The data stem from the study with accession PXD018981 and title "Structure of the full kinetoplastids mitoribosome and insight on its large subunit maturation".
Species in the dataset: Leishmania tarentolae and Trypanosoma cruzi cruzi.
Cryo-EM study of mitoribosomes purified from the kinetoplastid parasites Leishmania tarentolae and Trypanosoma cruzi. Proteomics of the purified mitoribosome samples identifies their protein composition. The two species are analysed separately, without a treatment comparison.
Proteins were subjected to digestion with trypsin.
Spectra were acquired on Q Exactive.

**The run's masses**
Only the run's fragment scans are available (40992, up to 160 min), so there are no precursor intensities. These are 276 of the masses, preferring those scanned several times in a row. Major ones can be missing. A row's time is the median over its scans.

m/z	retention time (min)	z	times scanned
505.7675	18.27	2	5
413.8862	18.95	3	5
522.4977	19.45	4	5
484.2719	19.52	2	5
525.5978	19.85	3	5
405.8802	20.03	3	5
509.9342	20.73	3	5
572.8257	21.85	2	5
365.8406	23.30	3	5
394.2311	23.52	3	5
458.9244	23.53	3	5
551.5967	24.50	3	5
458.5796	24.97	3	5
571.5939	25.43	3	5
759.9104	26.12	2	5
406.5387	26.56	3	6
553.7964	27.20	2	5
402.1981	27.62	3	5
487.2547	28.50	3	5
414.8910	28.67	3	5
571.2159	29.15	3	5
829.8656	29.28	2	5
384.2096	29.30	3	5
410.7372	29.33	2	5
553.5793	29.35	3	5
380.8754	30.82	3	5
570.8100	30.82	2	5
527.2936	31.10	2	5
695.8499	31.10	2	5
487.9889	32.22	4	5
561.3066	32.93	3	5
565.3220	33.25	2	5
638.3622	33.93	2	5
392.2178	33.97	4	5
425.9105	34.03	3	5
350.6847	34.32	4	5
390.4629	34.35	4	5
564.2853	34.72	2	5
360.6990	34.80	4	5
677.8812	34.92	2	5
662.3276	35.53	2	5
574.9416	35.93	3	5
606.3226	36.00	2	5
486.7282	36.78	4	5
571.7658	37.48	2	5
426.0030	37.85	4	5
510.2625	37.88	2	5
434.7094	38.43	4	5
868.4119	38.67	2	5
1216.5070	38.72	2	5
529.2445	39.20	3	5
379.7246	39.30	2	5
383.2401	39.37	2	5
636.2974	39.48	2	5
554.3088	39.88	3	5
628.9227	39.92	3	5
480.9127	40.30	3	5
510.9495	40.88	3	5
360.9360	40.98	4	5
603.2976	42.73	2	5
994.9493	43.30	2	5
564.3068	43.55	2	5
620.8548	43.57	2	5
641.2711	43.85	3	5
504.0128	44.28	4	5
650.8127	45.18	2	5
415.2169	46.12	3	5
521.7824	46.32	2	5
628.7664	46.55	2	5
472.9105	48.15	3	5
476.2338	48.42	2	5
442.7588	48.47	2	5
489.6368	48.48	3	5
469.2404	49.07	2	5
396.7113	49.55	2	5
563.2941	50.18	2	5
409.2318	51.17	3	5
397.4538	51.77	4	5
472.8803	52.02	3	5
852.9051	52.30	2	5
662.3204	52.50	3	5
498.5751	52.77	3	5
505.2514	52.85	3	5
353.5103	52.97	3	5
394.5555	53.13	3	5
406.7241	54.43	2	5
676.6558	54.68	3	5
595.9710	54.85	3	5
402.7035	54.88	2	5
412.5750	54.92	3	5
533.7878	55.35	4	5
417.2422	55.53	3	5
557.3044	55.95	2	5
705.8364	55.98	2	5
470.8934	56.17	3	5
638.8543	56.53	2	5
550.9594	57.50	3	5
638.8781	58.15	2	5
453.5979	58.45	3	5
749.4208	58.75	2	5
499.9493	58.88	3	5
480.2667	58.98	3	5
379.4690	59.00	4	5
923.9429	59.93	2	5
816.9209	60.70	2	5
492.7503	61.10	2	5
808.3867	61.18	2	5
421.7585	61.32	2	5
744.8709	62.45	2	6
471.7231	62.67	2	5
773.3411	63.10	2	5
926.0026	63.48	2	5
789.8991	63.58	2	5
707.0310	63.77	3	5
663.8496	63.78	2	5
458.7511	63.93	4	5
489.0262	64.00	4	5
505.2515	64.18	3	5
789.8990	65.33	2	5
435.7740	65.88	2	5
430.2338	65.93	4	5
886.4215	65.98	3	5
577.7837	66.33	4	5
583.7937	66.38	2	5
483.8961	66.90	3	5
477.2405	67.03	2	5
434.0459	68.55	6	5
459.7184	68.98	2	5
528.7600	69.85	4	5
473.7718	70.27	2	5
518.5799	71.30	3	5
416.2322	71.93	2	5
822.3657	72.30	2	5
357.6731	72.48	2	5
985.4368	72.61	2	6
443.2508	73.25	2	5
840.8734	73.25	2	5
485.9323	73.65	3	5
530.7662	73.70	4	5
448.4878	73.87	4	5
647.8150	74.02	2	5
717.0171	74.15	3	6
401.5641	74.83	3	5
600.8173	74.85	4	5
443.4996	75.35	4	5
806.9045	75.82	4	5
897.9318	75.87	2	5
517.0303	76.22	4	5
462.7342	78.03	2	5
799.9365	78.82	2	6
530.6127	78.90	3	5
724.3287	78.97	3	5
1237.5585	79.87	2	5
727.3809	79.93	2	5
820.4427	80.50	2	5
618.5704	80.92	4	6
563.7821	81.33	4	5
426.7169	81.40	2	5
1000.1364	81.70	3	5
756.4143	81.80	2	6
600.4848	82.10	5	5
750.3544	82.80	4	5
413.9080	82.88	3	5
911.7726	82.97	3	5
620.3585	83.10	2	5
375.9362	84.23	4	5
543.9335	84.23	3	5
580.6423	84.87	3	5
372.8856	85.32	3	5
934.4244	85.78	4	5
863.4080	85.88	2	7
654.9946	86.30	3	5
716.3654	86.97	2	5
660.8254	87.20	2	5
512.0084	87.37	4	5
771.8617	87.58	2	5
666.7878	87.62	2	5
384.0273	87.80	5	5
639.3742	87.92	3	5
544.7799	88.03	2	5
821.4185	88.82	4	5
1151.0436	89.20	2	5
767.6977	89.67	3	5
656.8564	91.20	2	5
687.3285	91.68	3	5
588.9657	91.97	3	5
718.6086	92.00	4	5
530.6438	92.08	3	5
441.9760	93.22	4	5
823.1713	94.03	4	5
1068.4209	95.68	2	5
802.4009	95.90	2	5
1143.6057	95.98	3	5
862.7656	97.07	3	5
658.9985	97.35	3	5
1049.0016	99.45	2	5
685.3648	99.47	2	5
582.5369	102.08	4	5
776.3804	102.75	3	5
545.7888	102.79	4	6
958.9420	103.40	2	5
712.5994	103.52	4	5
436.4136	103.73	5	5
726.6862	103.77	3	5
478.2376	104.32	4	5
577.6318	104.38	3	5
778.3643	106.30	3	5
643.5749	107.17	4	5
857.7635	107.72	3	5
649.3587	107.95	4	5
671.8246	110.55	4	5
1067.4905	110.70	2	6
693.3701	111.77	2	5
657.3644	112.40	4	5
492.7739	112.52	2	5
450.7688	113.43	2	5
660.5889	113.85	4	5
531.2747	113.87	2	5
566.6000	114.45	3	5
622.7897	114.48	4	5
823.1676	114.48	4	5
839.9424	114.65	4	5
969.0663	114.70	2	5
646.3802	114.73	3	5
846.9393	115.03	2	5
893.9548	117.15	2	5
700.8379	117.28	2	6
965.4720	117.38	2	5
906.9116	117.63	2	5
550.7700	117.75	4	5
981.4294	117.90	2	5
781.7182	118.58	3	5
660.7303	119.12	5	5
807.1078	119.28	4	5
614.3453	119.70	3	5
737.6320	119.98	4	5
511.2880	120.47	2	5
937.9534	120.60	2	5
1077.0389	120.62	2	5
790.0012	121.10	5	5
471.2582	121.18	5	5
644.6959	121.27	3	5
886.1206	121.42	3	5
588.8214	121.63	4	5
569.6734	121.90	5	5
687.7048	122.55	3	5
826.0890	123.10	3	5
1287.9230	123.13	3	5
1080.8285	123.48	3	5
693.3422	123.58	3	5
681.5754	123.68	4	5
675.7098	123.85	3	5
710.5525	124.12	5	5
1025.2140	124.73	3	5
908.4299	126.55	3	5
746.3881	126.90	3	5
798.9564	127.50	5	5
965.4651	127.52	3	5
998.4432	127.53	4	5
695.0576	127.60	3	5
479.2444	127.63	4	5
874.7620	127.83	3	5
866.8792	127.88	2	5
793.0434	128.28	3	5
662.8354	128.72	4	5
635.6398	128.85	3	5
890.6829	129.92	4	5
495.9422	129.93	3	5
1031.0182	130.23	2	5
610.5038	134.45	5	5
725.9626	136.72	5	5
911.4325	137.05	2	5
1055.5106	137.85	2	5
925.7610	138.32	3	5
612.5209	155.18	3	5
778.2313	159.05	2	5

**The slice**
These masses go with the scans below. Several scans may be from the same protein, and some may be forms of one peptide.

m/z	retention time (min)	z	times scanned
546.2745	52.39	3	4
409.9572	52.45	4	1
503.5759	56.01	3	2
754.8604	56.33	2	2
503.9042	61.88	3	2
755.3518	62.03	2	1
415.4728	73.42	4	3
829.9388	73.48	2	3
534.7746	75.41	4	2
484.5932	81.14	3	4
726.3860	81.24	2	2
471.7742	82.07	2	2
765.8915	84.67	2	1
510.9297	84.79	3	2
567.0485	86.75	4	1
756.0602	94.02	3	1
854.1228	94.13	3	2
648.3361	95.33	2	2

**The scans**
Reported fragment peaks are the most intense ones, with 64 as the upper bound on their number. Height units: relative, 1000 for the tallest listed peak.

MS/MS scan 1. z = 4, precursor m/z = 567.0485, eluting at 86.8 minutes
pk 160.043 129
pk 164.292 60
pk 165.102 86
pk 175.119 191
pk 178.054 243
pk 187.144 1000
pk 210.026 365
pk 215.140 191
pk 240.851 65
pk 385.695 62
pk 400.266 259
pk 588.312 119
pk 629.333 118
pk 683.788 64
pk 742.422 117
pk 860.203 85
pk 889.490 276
Proposed peptide: TLTGNNGRFSNTIFINDPKR, probability 0.90
Annotation:
* 175.119 = y1
* 400.266 = y3
* 629.333 = y5
* 742.422 = y6
* 889.490 = y7
* 215.140 = b2
* 187.144 = a2

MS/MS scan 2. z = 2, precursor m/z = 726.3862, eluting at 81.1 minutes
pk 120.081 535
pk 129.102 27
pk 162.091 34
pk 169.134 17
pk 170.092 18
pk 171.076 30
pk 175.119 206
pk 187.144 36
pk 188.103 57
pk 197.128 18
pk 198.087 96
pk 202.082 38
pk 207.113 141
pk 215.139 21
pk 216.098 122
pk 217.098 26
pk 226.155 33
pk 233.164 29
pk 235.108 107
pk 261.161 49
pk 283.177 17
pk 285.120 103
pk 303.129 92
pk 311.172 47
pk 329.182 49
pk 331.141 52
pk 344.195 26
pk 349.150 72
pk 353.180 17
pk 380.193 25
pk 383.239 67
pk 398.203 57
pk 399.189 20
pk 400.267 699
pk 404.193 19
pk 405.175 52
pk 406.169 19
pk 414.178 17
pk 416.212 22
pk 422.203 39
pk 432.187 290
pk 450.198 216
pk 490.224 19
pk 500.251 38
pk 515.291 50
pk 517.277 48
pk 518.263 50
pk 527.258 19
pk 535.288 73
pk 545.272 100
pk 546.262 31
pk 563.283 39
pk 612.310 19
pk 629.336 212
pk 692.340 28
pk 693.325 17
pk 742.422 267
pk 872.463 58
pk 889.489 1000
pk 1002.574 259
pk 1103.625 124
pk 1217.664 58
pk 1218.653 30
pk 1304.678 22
Relative to scan 1, this peptide measures about 813.41 Da lighter. Shared peaks include scan 1's y1, y3, y5, y6 and y7.
Proposed peptide: FSNTIFINDPKR, probability 0.99
Annotation:
* 175.119 = y1
* 400.267 = y3
* 515.291 = y4
* 629.336 = y5
* 742.422 = y6
* 889.489 = y7
* 1002.574 = y8
* 1103.625 = y9
* 1217.664 = y10
* 235.108 = b2
* 349.150 = b3
* 450.198 = b4
* 563.283 = b5
* 383.239 = y3-NH3
* 612.310 = y5-NH3
* 872.463 = y7-NH3
* 217.098 = b2-H2O
* 331.141 = b3-H2O
* 432.187 = b4-H2O
* 545.272 = b5-H2O
* 692.340 = b6-H2O
* 693.325 = b6-NH3
* 207.113 = a2
* 422.203 = a4
* 535.288 = a5
* 187.144 = int. TI-CO
* 188.103 = int. NT-CO
* 197.128 = int. TI-H2O
* 198.087 = int. NT-H2O
* 202.082 = int. SN
* 215.139 = int. TI
* 216.098 = int. NT
* 226.155 = int. PK
* 233.164 = int. IF-CO
* 261.161 = int. IF
* 285.120 = int. SNT-H2O
* 303.129 = int. SNT
* 311.172 = int. NTI-H2O
* 329.182 = int. NTI
* 416.212 = int. SNTI
* 120.081 = F immonium

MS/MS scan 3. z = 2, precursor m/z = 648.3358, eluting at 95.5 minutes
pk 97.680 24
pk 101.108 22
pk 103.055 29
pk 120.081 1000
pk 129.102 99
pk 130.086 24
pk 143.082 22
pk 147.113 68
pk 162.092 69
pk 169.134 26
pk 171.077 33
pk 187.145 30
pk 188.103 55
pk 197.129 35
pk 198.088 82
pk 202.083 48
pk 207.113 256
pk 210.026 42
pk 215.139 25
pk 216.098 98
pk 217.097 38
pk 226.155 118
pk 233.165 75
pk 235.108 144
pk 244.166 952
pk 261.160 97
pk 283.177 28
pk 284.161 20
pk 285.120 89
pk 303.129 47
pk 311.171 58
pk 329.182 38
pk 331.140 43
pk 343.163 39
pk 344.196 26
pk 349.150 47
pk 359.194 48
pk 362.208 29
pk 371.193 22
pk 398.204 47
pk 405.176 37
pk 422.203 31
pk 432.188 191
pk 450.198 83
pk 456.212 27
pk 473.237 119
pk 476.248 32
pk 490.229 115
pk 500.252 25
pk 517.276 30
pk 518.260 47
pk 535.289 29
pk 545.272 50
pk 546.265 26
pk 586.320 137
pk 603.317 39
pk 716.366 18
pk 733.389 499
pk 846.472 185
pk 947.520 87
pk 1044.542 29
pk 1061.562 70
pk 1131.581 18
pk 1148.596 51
Relative to scan 2, this peptide measures about 156.10 Da lighter. Recurring here: that scan's b2, b3 and b4. Shifted by that mass: scan 2's y3 to 244.166 (y2 here), y4 to 359.194 (y3 here), y5 to 473.237 (y4 here), y6 to 586.320 (y5 here), y7 to 733.389 (y6 here).
Proposed peptide: FSNTIFINDPK, probability 0.99
Annotation:
* 147.113 = y1
* 244.166 = y2
* 359.194 = y3
* 473.237 = y4
* 586.320 = y5
* 733.389 = y6
* 846.472 = y7
* 947.520 = y8
* 1061.562 = y9
* 1148.596 = y10
* 235.108 = b2
* 349.150 = b3
* 450.198 = b4
* 129.102 = y1-H2O
* 130.086 = y1-NH3
* 226.155 = y2-H2O
* 456.212 = y4-NH3
* 716.366 = y6-NH3
* 1044.542 = y9-NH3
* 217.097 = b2-H2O
* 331.140 = b3-H2O
* 432.188 = b4-H2O
* 545.272 = b5-H2O
* 207.113 = a2
* 422.203 = a4
* 187.145 = int. TI-CO
* 188.103 = int. NT-CO
* 197.129 = int. TI-H2O
* 198.088 = int. NT-H2O
* 202.083 = int. SN
* 215.139 = int. TI
* 216.098 = int. NT
* 233.165 = int. IF-CO
* 261.160 = int. IF
* 285.120 = int. SNT-H2O
* 303.129 = int. SNT
* 311.171 = int. NTI-H2O
* 329.182 = int. NTI
* 343.163 = int. IND
* 344.196 = int. TIF-H2O
* 362.208 = int. TIF
* 476.248 = int. NTIF
* 490.229 = int. FIND
* 101.108 = K immonium
* 120.081 = F immonium

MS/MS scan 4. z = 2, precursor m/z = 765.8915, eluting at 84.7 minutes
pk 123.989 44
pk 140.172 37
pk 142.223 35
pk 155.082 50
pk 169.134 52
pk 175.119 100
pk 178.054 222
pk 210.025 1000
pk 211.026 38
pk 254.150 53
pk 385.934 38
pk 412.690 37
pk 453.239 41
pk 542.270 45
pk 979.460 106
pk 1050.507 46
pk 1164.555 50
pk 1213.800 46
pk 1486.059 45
Proposed peptide: VPGINAPFKGEMDR, probability 0.90
Annotation:
* 175.119 = y1
* 979.460 = y8
* 1050.507 = y9
* 1164.555 = y10
* 254.150 = b3
* 169.134 = a2

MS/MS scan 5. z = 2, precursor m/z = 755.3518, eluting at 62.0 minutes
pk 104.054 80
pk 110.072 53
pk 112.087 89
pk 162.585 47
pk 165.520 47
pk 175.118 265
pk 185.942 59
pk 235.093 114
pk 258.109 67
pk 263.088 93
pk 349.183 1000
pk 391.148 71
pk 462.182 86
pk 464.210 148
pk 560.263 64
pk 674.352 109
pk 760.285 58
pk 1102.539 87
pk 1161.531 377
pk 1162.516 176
Proposed peptide: MMQAMSRPLN(deam)SSR, probability 0.99
Annotation:
* 175.118 = y1
* 349.183 = y3
* 464.210 = y4
* 674.352 = y6
* 263.088 = b2
* 391.148 = b3
* 462.182 = b4
* 1161.531 = b10
* 560.263 = y5-NH3
* 1102.539 = y10-NH3
* 235.093 = a2
* 104.054 = M immonium
* 112.087 = R-NH3 immonium

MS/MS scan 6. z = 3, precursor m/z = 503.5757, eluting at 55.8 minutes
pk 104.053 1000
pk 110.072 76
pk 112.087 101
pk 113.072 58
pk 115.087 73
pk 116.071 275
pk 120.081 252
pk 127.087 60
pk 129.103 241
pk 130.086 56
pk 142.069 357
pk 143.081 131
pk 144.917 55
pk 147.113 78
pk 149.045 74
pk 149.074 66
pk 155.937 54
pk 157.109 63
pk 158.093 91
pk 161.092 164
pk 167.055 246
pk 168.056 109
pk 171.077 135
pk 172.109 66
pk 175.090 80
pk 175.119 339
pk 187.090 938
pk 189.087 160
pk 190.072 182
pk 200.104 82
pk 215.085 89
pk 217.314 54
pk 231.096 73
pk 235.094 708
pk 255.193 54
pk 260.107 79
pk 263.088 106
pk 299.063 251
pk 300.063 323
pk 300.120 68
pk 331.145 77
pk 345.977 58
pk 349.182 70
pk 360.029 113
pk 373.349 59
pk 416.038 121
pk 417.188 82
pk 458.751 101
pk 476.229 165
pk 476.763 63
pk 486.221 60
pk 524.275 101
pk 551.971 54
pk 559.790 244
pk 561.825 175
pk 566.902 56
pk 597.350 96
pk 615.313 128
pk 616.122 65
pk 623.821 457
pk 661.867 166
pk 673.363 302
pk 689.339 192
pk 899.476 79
Against scan 5, this peptide measures about 0.98 Da lighter. The peaks in common include scan 5's b2, y1 and y3. Moved by the same mass: scan 5's y6 to 673.363.
Proposed peptide: MMQAMSRPLNSSR, probability 0.99
Annotation:
* 175.119 = y1
* 349.182 = y3
* 673.363 = y6
* 458.751 = y8 2+
* 524.275 = y9 2+
* 559.790 = y10 2+
* 623.821 = y11 2+
* 689.339 = y12 2+
* 263.088 = b2
* 157.109 = y1-H2O
* 158.093 = y1-NH3
* 899.476 = y8-NH3
* 235.094 = a2
* 331.145 = int. MQA
* 104.053 = M immonium
* 112.087 = R-NH3 immonium

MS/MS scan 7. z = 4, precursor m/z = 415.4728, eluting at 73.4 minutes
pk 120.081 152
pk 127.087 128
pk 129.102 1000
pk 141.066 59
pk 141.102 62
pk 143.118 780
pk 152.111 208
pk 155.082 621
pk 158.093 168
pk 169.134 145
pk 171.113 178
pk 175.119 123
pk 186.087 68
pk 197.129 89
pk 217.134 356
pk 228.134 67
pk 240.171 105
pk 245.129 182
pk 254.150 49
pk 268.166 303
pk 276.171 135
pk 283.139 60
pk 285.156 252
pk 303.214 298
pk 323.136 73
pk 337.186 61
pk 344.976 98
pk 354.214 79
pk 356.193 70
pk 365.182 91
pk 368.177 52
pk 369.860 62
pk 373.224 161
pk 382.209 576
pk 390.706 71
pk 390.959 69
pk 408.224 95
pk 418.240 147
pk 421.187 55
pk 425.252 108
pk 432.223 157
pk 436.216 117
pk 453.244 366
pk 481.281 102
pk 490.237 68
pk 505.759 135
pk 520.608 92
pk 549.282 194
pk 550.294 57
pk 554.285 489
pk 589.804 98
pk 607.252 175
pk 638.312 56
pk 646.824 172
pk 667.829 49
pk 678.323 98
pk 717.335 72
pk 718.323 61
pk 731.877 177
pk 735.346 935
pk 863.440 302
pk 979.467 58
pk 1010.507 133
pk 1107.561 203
Relative to scan 4, the neutral mass is about 128.09 Da heavier. The peaks in common include scan 4's b3. Shifted by that mass: scan 4's y1 to 303.214 (y2 here), y8 to 1107.561 (y9 here).
Proposed peptide: VPGINAPFKGEMDRK, probability 0.99
Annotation:
* 303.214 = y2
* 152.111 = y2 2+
* 418.240 = y3
* 549.282 = y4
* 678.323 = y5
* 735.346 = y6
* 368.177 = y6 2+
* 863.440 = y7
* 432.223 = y7 2+
* 1010.507 = y8
* 505.759 = y8 2+
* 1107.561 = y9
* 554.285 = y9 2+
* 369.860 = y9 3+
* 589.804 = y10 2+
* 646.824 = y11 2+
* 731.877 = y13 2+
* 520.608 = y14 3+
* 390.706 = y14 4+
* 197.129 = b2
* 254.150 = b3
* 481.281 = b5
* 129.102 = y1-H2O
* 717.335 = y6-H2O
* 718.323 = y6-NH3
* 638.312 = y11-NH3 2+
* 169.134 = a2
* 268.166 = int. PGI
* 283.139 = int. NAP
* 285.156 = int. GIN
* 356.193 = int. GINA
* 373.224 = int. PFK
* 382.209 = int. PGIN
* 453.244 = int. PGINA
* 120.081 = F immonium
* 390.959 = y14 4+ isotope

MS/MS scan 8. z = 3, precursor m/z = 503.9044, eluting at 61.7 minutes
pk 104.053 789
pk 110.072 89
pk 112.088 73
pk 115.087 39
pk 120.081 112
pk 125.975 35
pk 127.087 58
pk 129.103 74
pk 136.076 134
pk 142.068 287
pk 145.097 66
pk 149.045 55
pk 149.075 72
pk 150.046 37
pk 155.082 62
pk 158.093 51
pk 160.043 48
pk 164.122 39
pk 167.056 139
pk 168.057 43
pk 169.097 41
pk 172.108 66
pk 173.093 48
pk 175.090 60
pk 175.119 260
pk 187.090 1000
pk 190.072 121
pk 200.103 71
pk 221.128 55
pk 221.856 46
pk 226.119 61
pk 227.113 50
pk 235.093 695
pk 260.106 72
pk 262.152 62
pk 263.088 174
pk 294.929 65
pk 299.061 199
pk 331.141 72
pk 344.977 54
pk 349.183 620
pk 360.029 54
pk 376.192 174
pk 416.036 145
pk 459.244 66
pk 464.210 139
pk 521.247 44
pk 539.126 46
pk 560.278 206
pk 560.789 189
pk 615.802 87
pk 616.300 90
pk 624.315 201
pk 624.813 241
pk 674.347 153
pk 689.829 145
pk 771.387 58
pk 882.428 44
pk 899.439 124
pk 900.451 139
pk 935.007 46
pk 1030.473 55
The same neutral mass as scan 5, in a different charge state and at about the same time. The peaks in common include scan 5's b2, y1, y3, y4 and y6.
Proposed peptide: MMQAMSRPLN(deam)SSR, probability 0.99
Annotation:
* 175.119 = y1
* 262.152 = y2
* 349.183 = y3
* 464.210 = y4
* 674.347 = y6
* 459.244 = y8 2+
* 560.278 = y10 2+
* 624.315 = y11 2+
* 689.829 = y12 2+
* 263.088 = b2
* 158.093 = y1-NH3
* 900.451 = y8-NH3
* 615.802 = y11-NH3 2+
* 235.093 = a2
* 172.108 = int. QA-CO
* 200.103 = int. QA
* 260.106 = int. MQ
* 331.141 = int. MQA
* 104.053 = M immonium
* 112.088 = R-NH3 immonium
* 616.300 = y11-NH3 2+ isotope
* 624.813 = y11 2+ isotope

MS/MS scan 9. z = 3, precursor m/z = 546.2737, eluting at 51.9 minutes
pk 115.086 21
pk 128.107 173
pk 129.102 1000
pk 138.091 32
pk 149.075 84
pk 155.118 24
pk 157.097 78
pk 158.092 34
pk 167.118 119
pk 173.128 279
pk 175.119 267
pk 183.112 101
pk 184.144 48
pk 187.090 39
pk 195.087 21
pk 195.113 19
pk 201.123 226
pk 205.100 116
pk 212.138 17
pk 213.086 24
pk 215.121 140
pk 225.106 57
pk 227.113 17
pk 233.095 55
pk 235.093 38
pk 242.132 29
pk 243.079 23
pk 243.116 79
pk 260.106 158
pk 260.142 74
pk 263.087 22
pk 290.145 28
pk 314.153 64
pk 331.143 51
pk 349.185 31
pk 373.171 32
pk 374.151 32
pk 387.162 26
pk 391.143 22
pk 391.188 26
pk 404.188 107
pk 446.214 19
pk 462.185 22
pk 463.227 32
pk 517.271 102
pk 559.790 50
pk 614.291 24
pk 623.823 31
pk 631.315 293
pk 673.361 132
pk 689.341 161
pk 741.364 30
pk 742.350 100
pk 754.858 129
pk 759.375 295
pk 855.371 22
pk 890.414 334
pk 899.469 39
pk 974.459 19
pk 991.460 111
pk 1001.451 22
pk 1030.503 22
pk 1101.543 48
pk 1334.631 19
Against scan 6, this peptide measures about 128.09 Da heavier. Shared peaks include that scan's y1, y3, y6, y10 2+, y11 2+ and y12 2+. Moved by the same mass: that scan's b2 to 391.188 (b3 here).
Proposed peptide: KMMQAMSRPLNSSR, probability 0.99
Annotation:
* 175.119 = y1
* 349.185 = y3
* 463.227 = y4
* 673.361 = y6
* 559.790 = y10 2+
* 623.823 = y11 2+
* 689.341 = y12 2+
* 754.858 = y13 2+
* 260.142 = b2
* 391.188 = b3
* 158.092 = y1-NH3
* 899.469 = y8-NH3
* 1030.503 = y9-NH3
* 1101.543 = y10-NH3
* 242.132 = b2-H2O
* 243.116 = b2-NH3
* 373.171 = b3-H2O
* 374.151 = b3-NH3
* 187.090 = b3-H2O 2+
* 331.143 = int. MQA
* 462.185 = int. MMQA

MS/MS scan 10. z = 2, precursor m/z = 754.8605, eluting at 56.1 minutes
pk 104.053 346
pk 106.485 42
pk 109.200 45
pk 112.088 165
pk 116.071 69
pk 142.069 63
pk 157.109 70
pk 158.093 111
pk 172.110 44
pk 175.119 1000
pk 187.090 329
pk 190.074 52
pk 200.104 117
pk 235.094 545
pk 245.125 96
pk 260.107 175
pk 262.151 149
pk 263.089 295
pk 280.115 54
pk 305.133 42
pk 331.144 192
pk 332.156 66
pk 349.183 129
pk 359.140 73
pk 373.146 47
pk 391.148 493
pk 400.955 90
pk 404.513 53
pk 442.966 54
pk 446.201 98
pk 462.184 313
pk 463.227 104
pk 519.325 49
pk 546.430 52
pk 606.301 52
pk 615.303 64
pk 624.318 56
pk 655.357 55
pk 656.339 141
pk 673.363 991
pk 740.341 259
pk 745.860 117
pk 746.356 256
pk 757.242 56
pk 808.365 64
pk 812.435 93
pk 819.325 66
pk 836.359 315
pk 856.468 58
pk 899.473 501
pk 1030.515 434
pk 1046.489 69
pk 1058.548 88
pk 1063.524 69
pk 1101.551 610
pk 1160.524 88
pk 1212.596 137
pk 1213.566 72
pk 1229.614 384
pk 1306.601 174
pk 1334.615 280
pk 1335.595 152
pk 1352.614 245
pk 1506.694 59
Same neutral mass as scan 6, at another charge and at about the same time. The peaks in common include that scan's b2, y1, y3 and y6.
Proposed peptide: MMQAMSRPLNSSR, probability 0.99
Annotation:
* 175.119 = y1
* 262.151 = y2
* 349.183 = y3
* 463.227 = y4
* 673.363 = y6
* 263.089 = b2
* 391.148 = b3
* 462.184 = b4
* 836.359 = b7
* 1046.489 = b9
* 1334.615 = b12
* 157.109 = y1-H2O
* 158.093 = y1-NH3
* 245.125 = y2-NH3
* 332.156 = y3-NH3
* 446.201 = y4-NH3
* 655.357 = y6-H2O
* 656.339 = y6-NH3
* 812.435 = y7-NH3
* 899.473 = y8-NH3
* 1030.515 = y9-NH3
* 1101.551 = y10-NH3
* 1229.614 = y11-NH3
* 615.303 = y11-NH3 2+
* 819.325 = b7-NH3
* 235.094 = a2
* 808.365 = a7
* 1306.601 = a12
* 745.860 = precursor-H2O 2+
* 746.356 = precursor-NH3 2+
* 172.110 = int. QA-CO
* 200.104 = int. QA
* 260.107 = int. MQ
* 331.144 = int. MQA
* 104.053 = M immonium
* 112.088 = R-NH3 immonium

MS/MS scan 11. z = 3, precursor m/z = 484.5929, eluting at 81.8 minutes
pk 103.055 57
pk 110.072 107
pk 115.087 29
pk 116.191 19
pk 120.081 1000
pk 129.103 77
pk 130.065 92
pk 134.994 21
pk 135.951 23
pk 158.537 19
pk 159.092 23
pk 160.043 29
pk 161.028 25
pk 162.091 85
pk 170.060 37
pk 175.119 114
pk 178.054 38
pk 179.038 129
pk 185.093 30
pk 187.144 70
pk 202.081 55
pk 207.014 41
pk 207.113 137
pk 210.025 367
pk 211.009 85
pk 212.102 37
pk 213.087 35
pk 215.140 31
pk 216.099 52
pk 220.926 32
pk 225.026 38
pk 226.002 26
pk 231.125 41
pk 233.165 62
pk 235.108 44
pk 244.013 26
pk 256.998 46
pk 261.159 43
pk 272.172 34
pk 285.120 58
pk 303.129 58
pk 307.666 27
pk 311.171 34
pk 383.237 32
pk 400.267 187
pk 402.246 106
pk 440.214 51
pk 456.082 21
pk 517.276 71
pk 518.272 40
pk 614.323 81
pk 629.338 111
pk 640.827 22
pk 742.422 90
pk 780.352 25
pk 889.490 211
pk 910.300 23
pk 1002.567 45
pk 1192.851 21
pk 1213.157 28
Same neutral mass as scan 2, in a different charge state. Recurring here: scan 2's b2, y1, y3, y5, y6, y7 and y8.
Proposed peptide: FSNTIFINDPKR, probability 0.99
Annotation:
* 175.119 = y1
* 400.267 = y3
* 629.338 = y5
* 742.422 = y6
* 889.490 = y7
* 1002.567 = y8
* 235.108 = b2
* 383.237 = y3-NH3
* 207.113 = a2
* 185.093 = int. DP-CO
* 187.144 = int. TI-CO
* 202.081 = int. SN
* 213.087 = int. DP
* 215.140 = int. TI
* 216.099 = int. NT
* 233.165 = int. IF-CO
* 261.159 = int. IF
* 285.120 = int. SNT-H2O
* 303.129 = int. SNT
* 440.214 = int. INDP
* 120.081 = F immonium

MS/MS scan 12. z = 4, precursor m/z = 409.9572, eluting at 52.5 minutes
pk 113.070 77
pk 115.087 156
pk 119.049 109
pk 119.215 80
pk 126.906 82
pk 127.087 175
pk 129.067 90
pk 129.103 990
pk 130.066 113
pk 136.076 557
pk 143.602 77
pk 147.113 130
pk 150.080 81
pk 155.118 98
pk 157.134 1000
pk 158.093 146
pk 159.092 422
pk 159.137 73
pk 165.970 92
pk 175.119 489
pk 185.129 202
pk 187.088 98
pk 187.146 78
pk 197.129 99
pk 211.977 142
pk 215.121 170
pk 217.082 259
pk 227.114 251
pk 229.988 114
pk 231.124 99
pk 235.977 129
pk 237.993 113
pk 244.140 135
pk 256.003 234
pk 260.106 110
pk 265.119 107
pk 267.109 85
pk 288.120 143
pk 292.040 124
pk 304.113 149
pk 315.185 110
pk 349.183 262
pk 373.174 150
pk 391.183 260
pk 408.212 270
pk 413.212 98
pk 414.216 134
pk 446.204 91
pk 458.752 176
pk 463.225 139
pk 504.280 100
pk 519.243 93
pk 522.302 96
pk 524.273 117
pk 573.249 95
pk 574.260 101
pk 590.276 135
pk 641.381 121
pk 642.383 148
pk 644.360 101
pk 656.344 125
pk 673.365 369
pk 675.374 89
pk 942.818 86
The same neutral mass as scan 9, in a different charge state. The peaks in common include that scan's b3, y1, y3, y4 and y6.
Proposed peptide: KMMQAMSRPLNSSR, probability 0.99
Annotation:
* 175.119 = y1
* 349.183 = y3
* 463.225 = y4
* 673.365 = y6
* 458.752 = y8 2+
* 524.273 = y9 2+
* 391.183 = b3
* 519.243 = b4
* 590.276 = b5
* 158.093 = y1-NH3
* 244.140 = y2-H2O
* 446.204 = y4-NH3
* 373.174 = b3-H2O
* 187.088 = b3-H2O 2+
* 573.249 = b5-NH3

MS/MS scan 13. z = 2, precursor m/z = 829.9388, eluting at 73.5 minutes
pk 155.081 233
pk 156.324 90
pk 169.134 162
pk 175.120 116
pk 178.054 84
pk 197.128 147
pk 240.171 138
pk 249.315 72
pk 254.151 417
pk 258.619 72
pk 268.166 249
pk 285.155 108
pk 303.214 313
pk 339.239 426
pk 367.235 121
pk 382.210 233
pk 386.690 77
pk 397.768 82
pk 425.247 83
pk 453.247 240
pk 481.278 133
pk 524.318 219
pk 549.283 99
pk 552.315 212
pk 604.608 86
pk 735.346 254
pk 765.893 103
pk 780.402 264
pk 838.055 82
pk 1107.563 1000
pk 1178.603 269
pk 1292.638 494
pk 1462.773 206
Same neutral mass as scan 7, at another charge and at about the same time. The peaks in common include that scan's b2, b3, b5, y2, y4, y6 and y9.
Proposed peptide: VPGINAPFKGEMDRK, probability 0.99
Annotation:
* 303.214 = y2
* 549.283 = y4
* 735.346 = y6
* 1107.563 = y9
* 1178.603 = y10
* 1292.638 = y11
* 780.402 = y14 2+
* 197.128 = b2
* 254.151 = b3
* 367.235 = b4
* 481.278 = b5
* 552.315 = b6
* 169.134 = a2
* 339.239 = a4
* 524.318 = a6
* 155.081 = int. PG
* 268.166 = int. PGI
* 285.155 = int. GIN
* 382.210 = int. PGIN
* 453.247 = int. PGINA

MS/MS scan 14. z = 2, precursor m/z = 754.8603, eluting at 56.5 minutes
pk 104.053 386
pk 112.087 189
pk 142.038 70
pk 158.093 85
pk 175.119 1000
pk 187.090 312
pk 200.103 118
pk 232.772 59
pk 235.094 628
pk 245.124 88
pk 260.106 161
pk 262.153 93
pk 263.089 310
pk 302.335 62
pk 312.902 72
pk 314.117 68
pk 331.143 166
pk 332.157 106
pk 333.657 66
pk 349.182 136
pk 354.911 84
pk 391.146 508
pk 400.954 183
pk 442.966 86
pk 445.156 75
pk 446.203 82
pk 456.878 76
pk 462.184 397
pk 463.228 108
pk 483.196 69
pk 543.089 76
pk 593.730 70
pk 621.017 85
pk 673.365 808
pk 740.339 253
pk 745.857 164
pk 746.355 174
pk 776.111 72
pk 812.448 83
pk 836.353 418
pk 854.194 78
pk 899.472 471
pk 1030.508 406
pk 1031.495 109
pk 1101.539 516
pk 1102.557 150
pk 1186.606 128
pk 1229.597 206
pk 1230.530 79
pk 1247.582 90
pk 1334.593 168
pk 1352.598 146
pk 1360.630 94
Same precursor as scan 10 and at about the same time. The peaks in common include that scan's b4, b7, b12, y1, y2, y3, y4 and y6.
Proposed peptide: MMQAMSRPLNSSR, probability 0.99
Annotation:
* 175.119 = y1
* 262.153 = y2
* 349.182 = y3
* 463.228 = y4
* 673.365 = y6
* 263.089 = b2
* 391.146 = b3
* 462.184 = b4
* 836.353 = b7
* 1247.582 = b11
* 1334.593 = b12
* 158.093 = y1-NH3
* 245.124 = y2-NH3
* 332.157 = y3-NH3
* 446.203 = y4-NH3
* 812.448 = y7-NH3
* 899.472 = y8-NH3
* 1030.508 = y9-NH3
* 1101.539 = y10-NH3
* 1229.597 = y11-NH3
* 1360.630 = y12-NH3
* 445.156 = b4-NH3
* 1230.530 = b11-NH3
* 235.094 = a2
* 745.857 = precursor-H2O 2+
* 746.355 = precursor-NH3 2+
* 200.103 = int. QA
* 260.106 = int. MQ
* 331.143 = int. MQA
* 104.053 = M immonium
* 112.087 = R-NH3 immonium

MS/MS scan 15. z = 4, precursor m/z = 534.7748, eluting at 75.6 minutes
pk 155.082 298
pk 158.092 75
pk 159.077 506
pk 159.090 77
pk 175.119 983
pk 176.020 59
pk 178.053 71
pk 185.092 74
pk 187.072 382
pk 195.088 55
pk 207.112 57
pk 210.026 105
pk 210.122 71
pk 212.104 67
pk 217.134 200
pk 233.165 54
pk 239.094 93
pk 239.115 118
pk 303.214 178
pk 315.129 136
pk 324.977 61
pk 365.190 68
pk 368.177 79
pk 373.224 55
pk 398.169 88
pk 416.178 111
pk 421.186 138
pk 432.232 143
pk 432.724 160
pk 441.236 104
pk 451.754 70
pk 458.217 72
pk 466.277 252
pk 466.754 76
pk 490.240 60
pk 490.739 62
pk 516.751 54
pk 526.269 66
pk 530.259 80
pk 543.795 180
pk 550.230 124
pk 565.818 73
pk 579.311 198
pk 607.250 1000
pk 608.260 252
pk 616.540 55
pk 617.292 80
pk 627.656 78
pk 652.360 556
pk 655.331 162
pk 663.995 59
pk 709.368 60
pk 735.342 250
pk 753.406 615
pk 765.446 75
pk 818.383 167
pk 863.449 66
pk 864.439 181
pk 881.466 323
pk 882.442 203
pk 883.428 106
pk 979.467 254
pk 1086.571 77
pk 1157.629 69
Proposed peptide: GPTHGRVPGINAPFKGEMDR, probability 0.90
Annotation:
* 175.119 = y1
* 421.186 = y3
* 550.230 = y4
* 607.250 = y5
* 735.342 = y6
* 368.177 = y6 2+
* 979.467 = y8
* 490.240 = y8 2+
* 627.656 = y17 3+
* 155.082 = b2
* 1086.571 = b11
* 543.795 = b11 2+
* 1157.629 = b12
* 579.311 = b12 2+
* 158.092 = y1-NH3
* 516.751 = y9-H2O 2+
* 863.449 = y16-H2O 2+
* 373.224 = int. PFK
* 490.739 = y8 2+ isotope

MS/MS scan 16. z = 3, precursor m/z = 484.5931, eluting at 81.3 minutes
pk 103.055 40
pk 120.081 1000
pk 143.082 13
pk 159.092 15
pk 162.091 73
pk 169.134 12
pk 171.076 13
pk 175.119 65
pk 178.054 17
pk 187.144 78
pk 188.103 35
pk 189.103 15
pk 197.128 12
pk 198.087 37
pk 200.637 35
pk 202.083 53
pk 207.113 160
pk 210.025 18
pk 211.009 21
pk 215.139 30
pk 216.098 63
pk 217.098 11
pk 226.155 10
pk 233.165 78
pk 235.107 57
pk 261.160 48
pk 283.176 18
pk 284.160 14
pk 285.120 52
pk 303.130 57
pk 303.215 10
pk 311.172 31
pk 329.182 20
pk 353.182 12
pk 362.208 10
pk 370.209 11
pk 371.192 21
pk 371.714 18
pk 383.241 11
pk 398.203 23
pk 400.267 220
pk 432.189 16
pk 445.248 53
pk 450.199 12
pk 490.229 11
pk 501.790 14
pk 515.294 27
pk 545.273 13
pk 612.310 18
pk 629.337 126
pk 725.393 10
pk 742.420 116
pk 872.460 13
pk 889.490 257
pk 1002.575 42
Same neutral mass as scan 2, at another charge and at about the same time. The peaks in common include that scan's b4, y1, y3, y4, y5, y6, y7 and y8.
Proposed peptide: FSNTIFINDPKR, probability 0.99
Annotation:
* 175.119 = y1
* 303.215 = y2
* 400.267 = y3
* 200.637 = y3 2+
* 515.294 = y4
* 629.337 = y5
* 742.420 = y6
* 371.714 = y6 2+
* 889.490 = y7
* 445.248 = y7 2+
* 1002.575 = y8
* 501.790 = y8 2+
* 235.107 = b2
* 450.199 = b4
* 383.241 = y3-NH3
* 612.310 = y5-NH3
* 725.393 = y6-NH3
* 872.460 = y7-NH3
* 217.098 = b2-H2O
* 432.189 = b4-H2O
* 545.273 = b5-H2O
* 207.113 = a2
* 187.144 = int. TI-CO
* 188.103 = int. NT-CO
* 197.128 = int. TI-H2O
* 198.087 = int. NT-H2O
* 202.083 = int. SN
* 215.139 = int. TI
* 216.098 = int. NT
* 226.155 = int. PK
* 233.165 = int. IF-CO
* 261.160 = int. IF
* 285.120 = int. SNT-H2O
* 303.130 = int. SNT
* 311.172 = int. NTI-H2O
* 329.182 = int. NTI
* 362.208 = int. TIF
* 490.229 = int. FIND
* 120.081 = F immonium

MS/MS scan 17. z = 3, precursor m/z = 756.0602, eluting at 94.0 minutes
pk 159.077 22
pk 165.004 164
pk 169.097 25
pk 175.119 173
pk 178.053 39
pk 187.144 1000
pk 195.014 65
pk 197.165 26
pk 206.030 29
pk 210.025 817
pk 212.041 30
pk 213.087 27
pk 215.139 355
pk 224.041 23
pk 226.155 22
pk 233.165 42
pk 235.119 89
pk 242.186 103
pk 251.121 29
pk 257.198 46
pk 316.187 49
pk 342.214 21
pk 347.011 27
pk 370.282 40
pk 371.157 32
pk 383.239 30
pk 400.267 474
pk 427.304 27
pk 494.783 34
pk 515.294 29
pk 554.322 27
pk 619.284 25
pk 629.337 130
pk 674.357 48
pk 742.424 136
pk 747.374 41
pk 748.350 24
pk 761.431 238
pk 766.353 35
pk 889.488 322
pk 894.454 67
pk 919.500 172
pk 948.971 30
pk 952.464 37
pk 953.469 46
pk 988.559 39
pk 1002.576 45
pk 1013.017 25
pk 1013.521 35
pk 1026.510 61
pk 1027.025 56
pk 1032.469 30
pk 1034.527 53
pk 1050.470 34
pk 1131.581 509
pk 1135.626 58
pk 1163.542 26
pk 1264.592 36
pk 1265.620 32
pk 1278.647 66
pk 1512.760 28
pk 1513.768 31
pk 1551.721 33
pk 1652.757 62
Compared with scan 1, the neutral mass is about 0.99 Da heavier. The peaks in common include that scan's b2, y1, y3, y5, y6 and y7.
Proposed peptide: TLTGNN(deam)GRFSNTIFINDPKR, probability 0.50 or TLTGN(deam)NGRFSNTIFINDPKR, probability 0.30 or TLTGNNGRFSN(deam)TIFINDPKR, probability 0.15
Annotation for the leading candidate:
* 175.119 = y1
* 400.267 = y3
* 515.294 = y4
* 629.337 = y5
* 742.424 = y6
* 889.488 = y7
* 1002.576 = y8
* 1026.510 = y18 2+
* 215.139 = b2
* 316.187 = b3
* 1163.542 = b11
* 1264.592 = b12
* 383.239 = y3-NH3
* 1032.469 = b10-NH3
* 187.144 = a2
* 159.077 = int. TG
* 213.087 = int. DP
* 226.155 = int. PK

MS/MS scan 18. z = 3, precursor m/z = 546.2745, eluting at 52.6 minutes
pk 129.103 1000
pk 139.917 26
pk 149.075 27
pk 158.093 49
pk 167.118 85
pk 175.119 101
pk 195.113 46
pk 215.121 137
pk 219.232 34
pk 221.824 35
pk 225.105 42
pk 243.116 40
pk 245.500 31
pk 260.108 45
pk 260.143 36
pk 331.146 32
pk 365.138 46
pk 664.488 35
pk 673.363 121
The same precursor as scan 9. Recurring here: that scan's b2, y1 and y6.
Proposed peptide: KMMQAMSRPLNSSR, probability 0.60
Annotation:
* 175.119 = y1
* 673.363 = y6
* 260.143 = b2
* 158.093 = y1-NH3
* 243.116 = b2-NH3

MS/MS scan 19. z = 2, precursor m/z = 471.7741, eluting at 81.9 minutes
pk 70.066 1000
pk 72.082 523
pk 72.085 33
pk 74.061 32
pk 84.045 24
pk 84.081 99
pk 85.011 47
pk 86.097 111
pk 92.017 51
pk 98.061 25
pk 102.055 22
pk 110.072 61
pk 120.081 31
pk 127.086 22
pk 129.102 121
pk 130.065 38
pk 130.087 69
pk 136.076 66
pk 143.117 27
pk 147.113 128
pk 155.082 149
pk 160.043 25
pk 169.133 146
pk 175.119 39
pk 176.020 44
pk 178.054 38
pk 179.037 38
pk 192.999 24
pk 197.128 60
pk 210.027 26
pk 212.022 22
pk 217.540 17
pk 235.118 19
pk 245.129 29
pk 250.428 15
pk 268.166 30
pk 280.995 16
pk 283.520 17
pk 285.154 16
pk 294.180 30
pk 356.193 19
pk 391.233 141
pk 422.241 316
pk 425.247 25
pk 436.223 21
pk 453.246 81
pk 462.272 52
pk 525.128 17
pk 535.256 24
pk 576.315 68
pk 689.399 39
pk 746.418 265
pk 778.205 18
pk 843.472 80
Against scan 4, the neutral mass is about 588.23 Da lighter. Shifted by that mass: scan 4's y8 to 391.233 (y3 here), y9 to 462.272 (y4 here), y10 to 576.315 (y5 here).
Proposed peptide: VPGINAPFK, probability 0.99
Annotation:
* 147.113 = y1
* 294.180 = y2
* 391.233 = y3
* 462.272 = y4
* 576.315 = y5
* 689.399 = y6
* 746.418 = y7
* 843.472 = y8
* 422.241 = y8 2+
* 197.128 = b2
* 129.102 = y1-H2O
* 130.087 = y1-NH3
* 169.133 = a2
* 127.086 = int. PG-CO
* 155.082 = int. PG
* 245.129 = int. PF
* 268.166 = int. PGI
* 285.154 = int. GIN
* 356.193 = int. GINA
* 453.246 = int. PGINA
* 70.066 = P immonium
* 72.082 = V immonium
* 84.081 = K-NH3 immonium
* 86.097 = L/I immonium
* 120.081 = F immonium

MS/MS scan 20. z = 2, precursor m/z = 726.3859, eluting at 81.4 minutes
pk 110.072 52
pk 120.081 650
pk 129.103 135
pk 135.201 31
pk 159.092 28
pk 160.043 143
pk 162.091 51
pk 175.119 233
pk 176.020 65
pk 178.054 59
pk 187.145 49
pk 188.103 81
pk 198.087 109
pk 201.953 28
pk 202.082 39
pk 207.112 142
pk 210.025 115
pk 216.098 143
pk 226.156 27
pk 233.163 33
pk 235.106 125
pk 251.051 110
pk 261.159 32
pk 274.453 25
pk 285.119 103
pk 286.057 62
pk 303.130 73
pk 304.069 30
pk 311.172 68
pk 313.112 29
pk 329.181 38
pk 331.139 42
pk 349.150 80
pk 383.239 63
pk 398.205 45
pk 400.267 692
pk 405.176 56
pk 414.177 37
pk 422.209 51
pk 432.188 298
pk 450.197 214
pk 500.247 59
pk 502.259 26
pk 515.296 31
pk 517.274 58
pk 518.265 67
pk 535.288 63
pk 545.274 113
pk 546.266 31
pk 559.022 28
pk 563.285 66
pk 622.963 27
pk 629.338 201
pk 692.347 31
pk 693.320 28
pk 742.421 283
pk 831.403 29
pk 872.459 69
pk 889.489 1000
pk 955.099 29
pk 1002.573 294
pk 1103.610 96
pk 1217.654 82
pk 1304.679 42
Same neutral mass as scan 16, at another charge and at about the same time. Shared peaks include that scan's b4, y1, y3, y4, y5, y6, y7 and y8.
Proposed peptide: FSNTIFINDPKR, probability 0.99
Annotation:
* 175.119 = y1
* 400.267 = y3
* 515.296 = y4
* 629.338 = y5
* 742.421 = y6
* 889.489 = y7
* 1002.573 = y8
* 1103.610 = y9
* 1217.654 = y10
* 1304.679 = y11
* 235.106 = b2
* 349.150 = b3
* 450.197 = b4
* 563.285 = b5
* 383.239 = y3-NH3
* 872.459 = y7-NH3
* 331.139 = b3-H2O
* 432.188 = b4-H2O
* 545.274 = b5-H2O
* 692.347 = b6-H2O
* 693.320 = b6-NH3
* 207.112 = a2
* 535.288 = a5
* 188.103 = int. NT-CO
* 198.087 = int. NT-H2O
* 202.082 = int. SN
* 216.098 = int. NT
* 226.156 = int. PK
* 233.163 = int. IF-CO
* 261.159 = int. IF
* 285.119 = int. SNT-H2O
* 303.130 = int. SNT
* 311.172 = int. NTI-H2O
* 329.181 = int. NTI
* 120.081 = F immonium

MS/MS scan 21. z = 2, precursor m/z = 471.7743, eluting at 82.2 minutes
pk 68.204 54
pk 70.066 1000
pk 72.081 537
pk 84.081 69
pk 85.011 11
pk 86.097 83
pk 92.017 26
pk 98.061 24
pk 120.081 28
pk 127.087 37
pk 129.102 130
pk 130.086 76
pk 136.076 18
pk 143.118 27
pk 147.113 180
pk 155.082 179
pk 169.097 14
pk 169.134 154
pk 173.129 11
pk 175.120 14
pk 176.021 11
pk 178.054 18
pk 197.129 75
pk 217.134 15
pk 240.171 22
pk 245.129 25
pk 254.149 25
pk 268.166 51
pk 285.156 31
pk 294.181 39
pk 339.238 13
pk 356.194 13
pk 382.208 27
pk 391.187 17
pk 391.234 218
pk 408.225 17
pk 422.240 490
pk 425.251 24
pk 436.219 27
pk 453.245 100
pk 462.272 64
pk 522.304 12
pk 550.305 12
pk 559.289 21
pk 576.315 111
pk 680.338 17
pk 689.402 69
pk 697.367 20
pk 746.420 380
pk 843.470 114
The same precursor as scan 19 and at about the same time. Recurring here: that scan's y2, y3, y4, y5, y6, y7, y8 and y8 2+.
Proposed peptide: VPGINAPFK, probability 0.99
Annotation:
* 147.113 = y1
* 294.181 = y2
* 391.234 = y3
* 462.272 = y4
* 576.315 = y5
* 689.402 = y6
* 746.420 = y7
* 843.470 = y8
* 422.240 = y8 2+
* 197.129 = b2
* 254.149 = b3
* 129.102 = y1-H2O
* 130.086 = y1-NH3
* 559.289 = y5-NH3
* 169.134 = a2
* 127.087 = int. PG-CO
* 155.082 = int. PG
* 169.097 = int. AP
* 217.134 = int. PF-CO
* 245.129 = int. PF
* 268.166 = int. PGI
* 285.156 = int. GIN
* 356.194 = int. GINA
* 382.208 = int. PGIN
* 453.245 = int. PGINA
* 70.066 = P immonium
* 72.081 = V immonium
* 84.081 = K-NH3 immonium
* 86.097 = L/I immonium
* 120.081 = F immonium

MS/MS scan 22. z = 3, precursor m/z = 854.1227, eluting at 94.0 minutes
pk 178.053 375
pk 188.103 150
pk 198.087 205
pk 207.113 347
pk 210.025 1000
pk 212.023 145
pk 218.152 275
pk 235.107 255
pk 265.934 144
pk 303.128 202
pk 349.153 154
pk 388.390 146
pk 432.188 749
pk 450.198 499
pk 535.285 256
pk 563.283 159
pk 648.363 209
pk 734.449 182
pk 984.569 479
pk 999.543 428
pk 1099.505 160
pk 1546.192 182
Compared with scan 2, this peptide measures about 1108.59 Da heavier. The peaks in common include that scan's b2, b3, b4 and b5.
Proposed peptide: FSNTIFINDPKRHQTLSETLAK, probability 0.90
Annotation:
* 218.152 = y2
* 648.363 = y6
* 999.543 = y17 2+
* 235.107 = b2
* 349.153 = b3
* 450.198 = b4
* 563.283 = b5
* 432.188 = b4-H2O
* 207.113 = a2
* 535.285 = a5
* 303.128 = int. SNT

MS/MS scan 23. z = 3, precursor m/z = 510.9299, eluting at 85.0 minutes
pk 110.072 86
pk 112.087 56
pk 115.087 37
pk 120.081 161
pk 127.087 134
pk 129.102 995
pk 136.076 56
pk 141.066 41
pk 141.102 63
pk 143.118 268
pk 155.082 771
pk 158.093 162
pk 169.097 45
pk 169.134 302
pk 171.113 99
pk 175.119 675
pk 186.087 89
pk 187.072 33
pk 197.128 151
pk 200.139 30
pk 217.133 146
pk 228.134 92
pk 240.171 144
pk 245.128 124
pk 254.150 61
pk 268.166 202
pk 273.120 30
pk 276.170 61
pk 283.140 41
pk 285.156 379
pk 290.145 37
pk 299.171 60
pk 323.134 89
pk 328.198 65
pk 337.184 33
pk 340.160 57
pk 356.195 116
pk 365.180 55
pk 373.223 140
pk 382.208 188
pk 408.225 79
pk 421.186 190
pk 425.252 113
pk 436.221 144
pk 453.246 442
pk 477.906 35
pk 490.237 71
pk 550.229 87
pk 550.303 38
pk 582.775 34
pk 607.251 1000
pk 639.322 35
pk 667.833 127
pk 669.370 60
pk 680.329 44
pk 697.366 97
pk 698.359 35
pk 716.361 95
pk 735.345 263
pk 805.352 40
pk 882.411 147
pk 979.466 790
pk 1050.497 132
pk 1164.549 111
The same neutral mass as scan 4, in a different charge state and at about the same time. Shared peaks include that scan's b3, y1, y8, y9 and y10.
Proposed peptide: VPGINAPFKGEMDR, probability 0.99
Annotation:
* 175.119 = y1
* 290.145 = y2
* 421.186 = y3
* 550.229 = y4
* 607.251 = y5
* 735.345 = y6
* 882.411 = y7
* 979.466 = y8
* 490.237 = y8 2+
* 1050.497 = y9
* 1164.549 = y10
* 582.775 = y10 2+
* 639.322 = y11 2+
* 667.833 = y12 2+
* 716.361 = y13 2+
* 477.906 = y13 3+
* 197.128 = b2
* 254.150 = b3
* 158.093 = y1-NH3
* 273.120 = y2-NH3
* 169.134 = a2
* 127.087 = int. PG-CO
* 141.102 = int. AP-CO
* 143.118 = int. GI-CO
* 155.082 = int. PG
* 169.097 = int. AP
* 171.113 = int. GI
* 186.087 = int. NA
* 187.072 = int. GE
* 200.139 = int. IN-CO
* 217.133 = int. PF-CO
* 228.134 = int. IN
* 245.128 = int. PF
* 268.166 = int. PGI
* 276.170 = int. FK
* 283.140 = int. NAP
* 285.156 = int. GIN
* 299.171 = int. INA
* 356.195 = int. GINA
* 373.223 = int. PFK
* 382.208 = int. PGIN
* 453.246 = int. PGINA
* 112.087 = R-NH3 immonium
* 120.081 = F immonium

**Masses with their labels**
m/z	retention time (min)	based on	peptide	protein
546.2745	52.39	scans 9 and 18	KMMQAMSRPLNSSR	Enoyl-CoA hydratase/isomerase domain-containing protein (A0A640KUU3)
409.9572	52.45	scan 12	KMMQAMSRPLNSSR	Enoyl-CoA hydratase/isomerase domain-containing protein (A0A640KUU3)
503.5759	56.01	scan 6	MMQAMSRPLNSSR	Enoyl-CoA hydratase/isomerase domain-containing protein (A0A640KUU3)
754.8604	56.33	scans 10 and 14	MMQAMSRPLNSSR	Enoyl-CoA hydratase/isomerase domain-containing protein (A0A640KUU3)
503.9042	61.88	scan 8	MMQAMSRPLN(deam)SSR	Enoyl-CoA hydratase/isomerase domain-containing protein (A0A640KUU3)
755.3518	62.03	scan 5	MMQAMSRPLN(deam)SSR	Enoyl-CoA hydratase/isomerase domain-containing protein (A0A640KUU3)
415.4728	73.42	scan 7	VPGINAPFKGEMDRK	Enoyl-CoA hydratase/isomerase domain-containing protein (A0A640KUU3)
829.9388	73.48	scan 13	VPGINAPFKGEMDRK	Enoyl-CoA hydratase/isomerase domain-containing protein (A0A640KUU3)
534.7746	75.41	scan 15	GPTHGRVPGINAPFKGEMDR	Enoyl-CoA hydratase/isomerase domain-containing protein (A0A640KUU3)
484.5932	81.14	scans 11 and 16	FSNTIFINDPKR	Enoyl-CoA hydratase/isomerase domain-containing protein (A0A640KUU3)
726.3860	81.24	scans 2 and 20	FSNTIFINDPKR	Enoyl-CoA hydratase/isomerase domain-containing protein (A0A640KUU3)
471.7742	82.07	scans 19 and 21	VPGINAPFK	Enoyl-CoA hydratase/isomerase domain-containing protein (A0A640KUU3)
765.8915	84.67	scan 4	VPGINAPFKGEMDR	Enoyl-CoA hydratase/isomerase domain-containing protein (A0A640KUU3)
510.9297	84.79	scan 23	VPGINAPFKGEMDR	Enoyl-CoA hydratase/isomerase domain-containing protein (A0A640KUU3)
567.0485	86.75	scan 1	TLTGNNGRFSNTIFINDPKR	Enoyl-CoA hydratase/isomerase domain-containing protein (A0A640KUU3)
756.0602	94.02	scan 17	TLTGNN(deam)GRFSNTIFINDPKR (site uncertain)	Enoyl-CoA hydratase/isomerase domain-containing protein (A0A640KUU3)
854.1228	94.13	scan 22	FSNTIFINDPKRHQTLSETLAK	Enoyl-CoA hydratase/isomerase domain-containing protein (A0A640KUU3)
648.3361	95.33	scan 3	FSNTIFINDPK	Enoyl-CoA hydratase/isomerase domain-containing protein (A0A640KUU3)

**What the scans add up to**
- Scans 1, 2, 3, 4, 5, 6, 7, 8, 9, 10, 11, 12, 13, 14, 15, 16, 17, 19, 20, 21, 22 and 23: 10 peptides of Enoyl-CoA hydratase/isomerase domain-containing protein (LtaPh_3633800, A0A640KUU3). These scans cover residues 207-270 of its 1170 residues. Scan 18 may belong here too.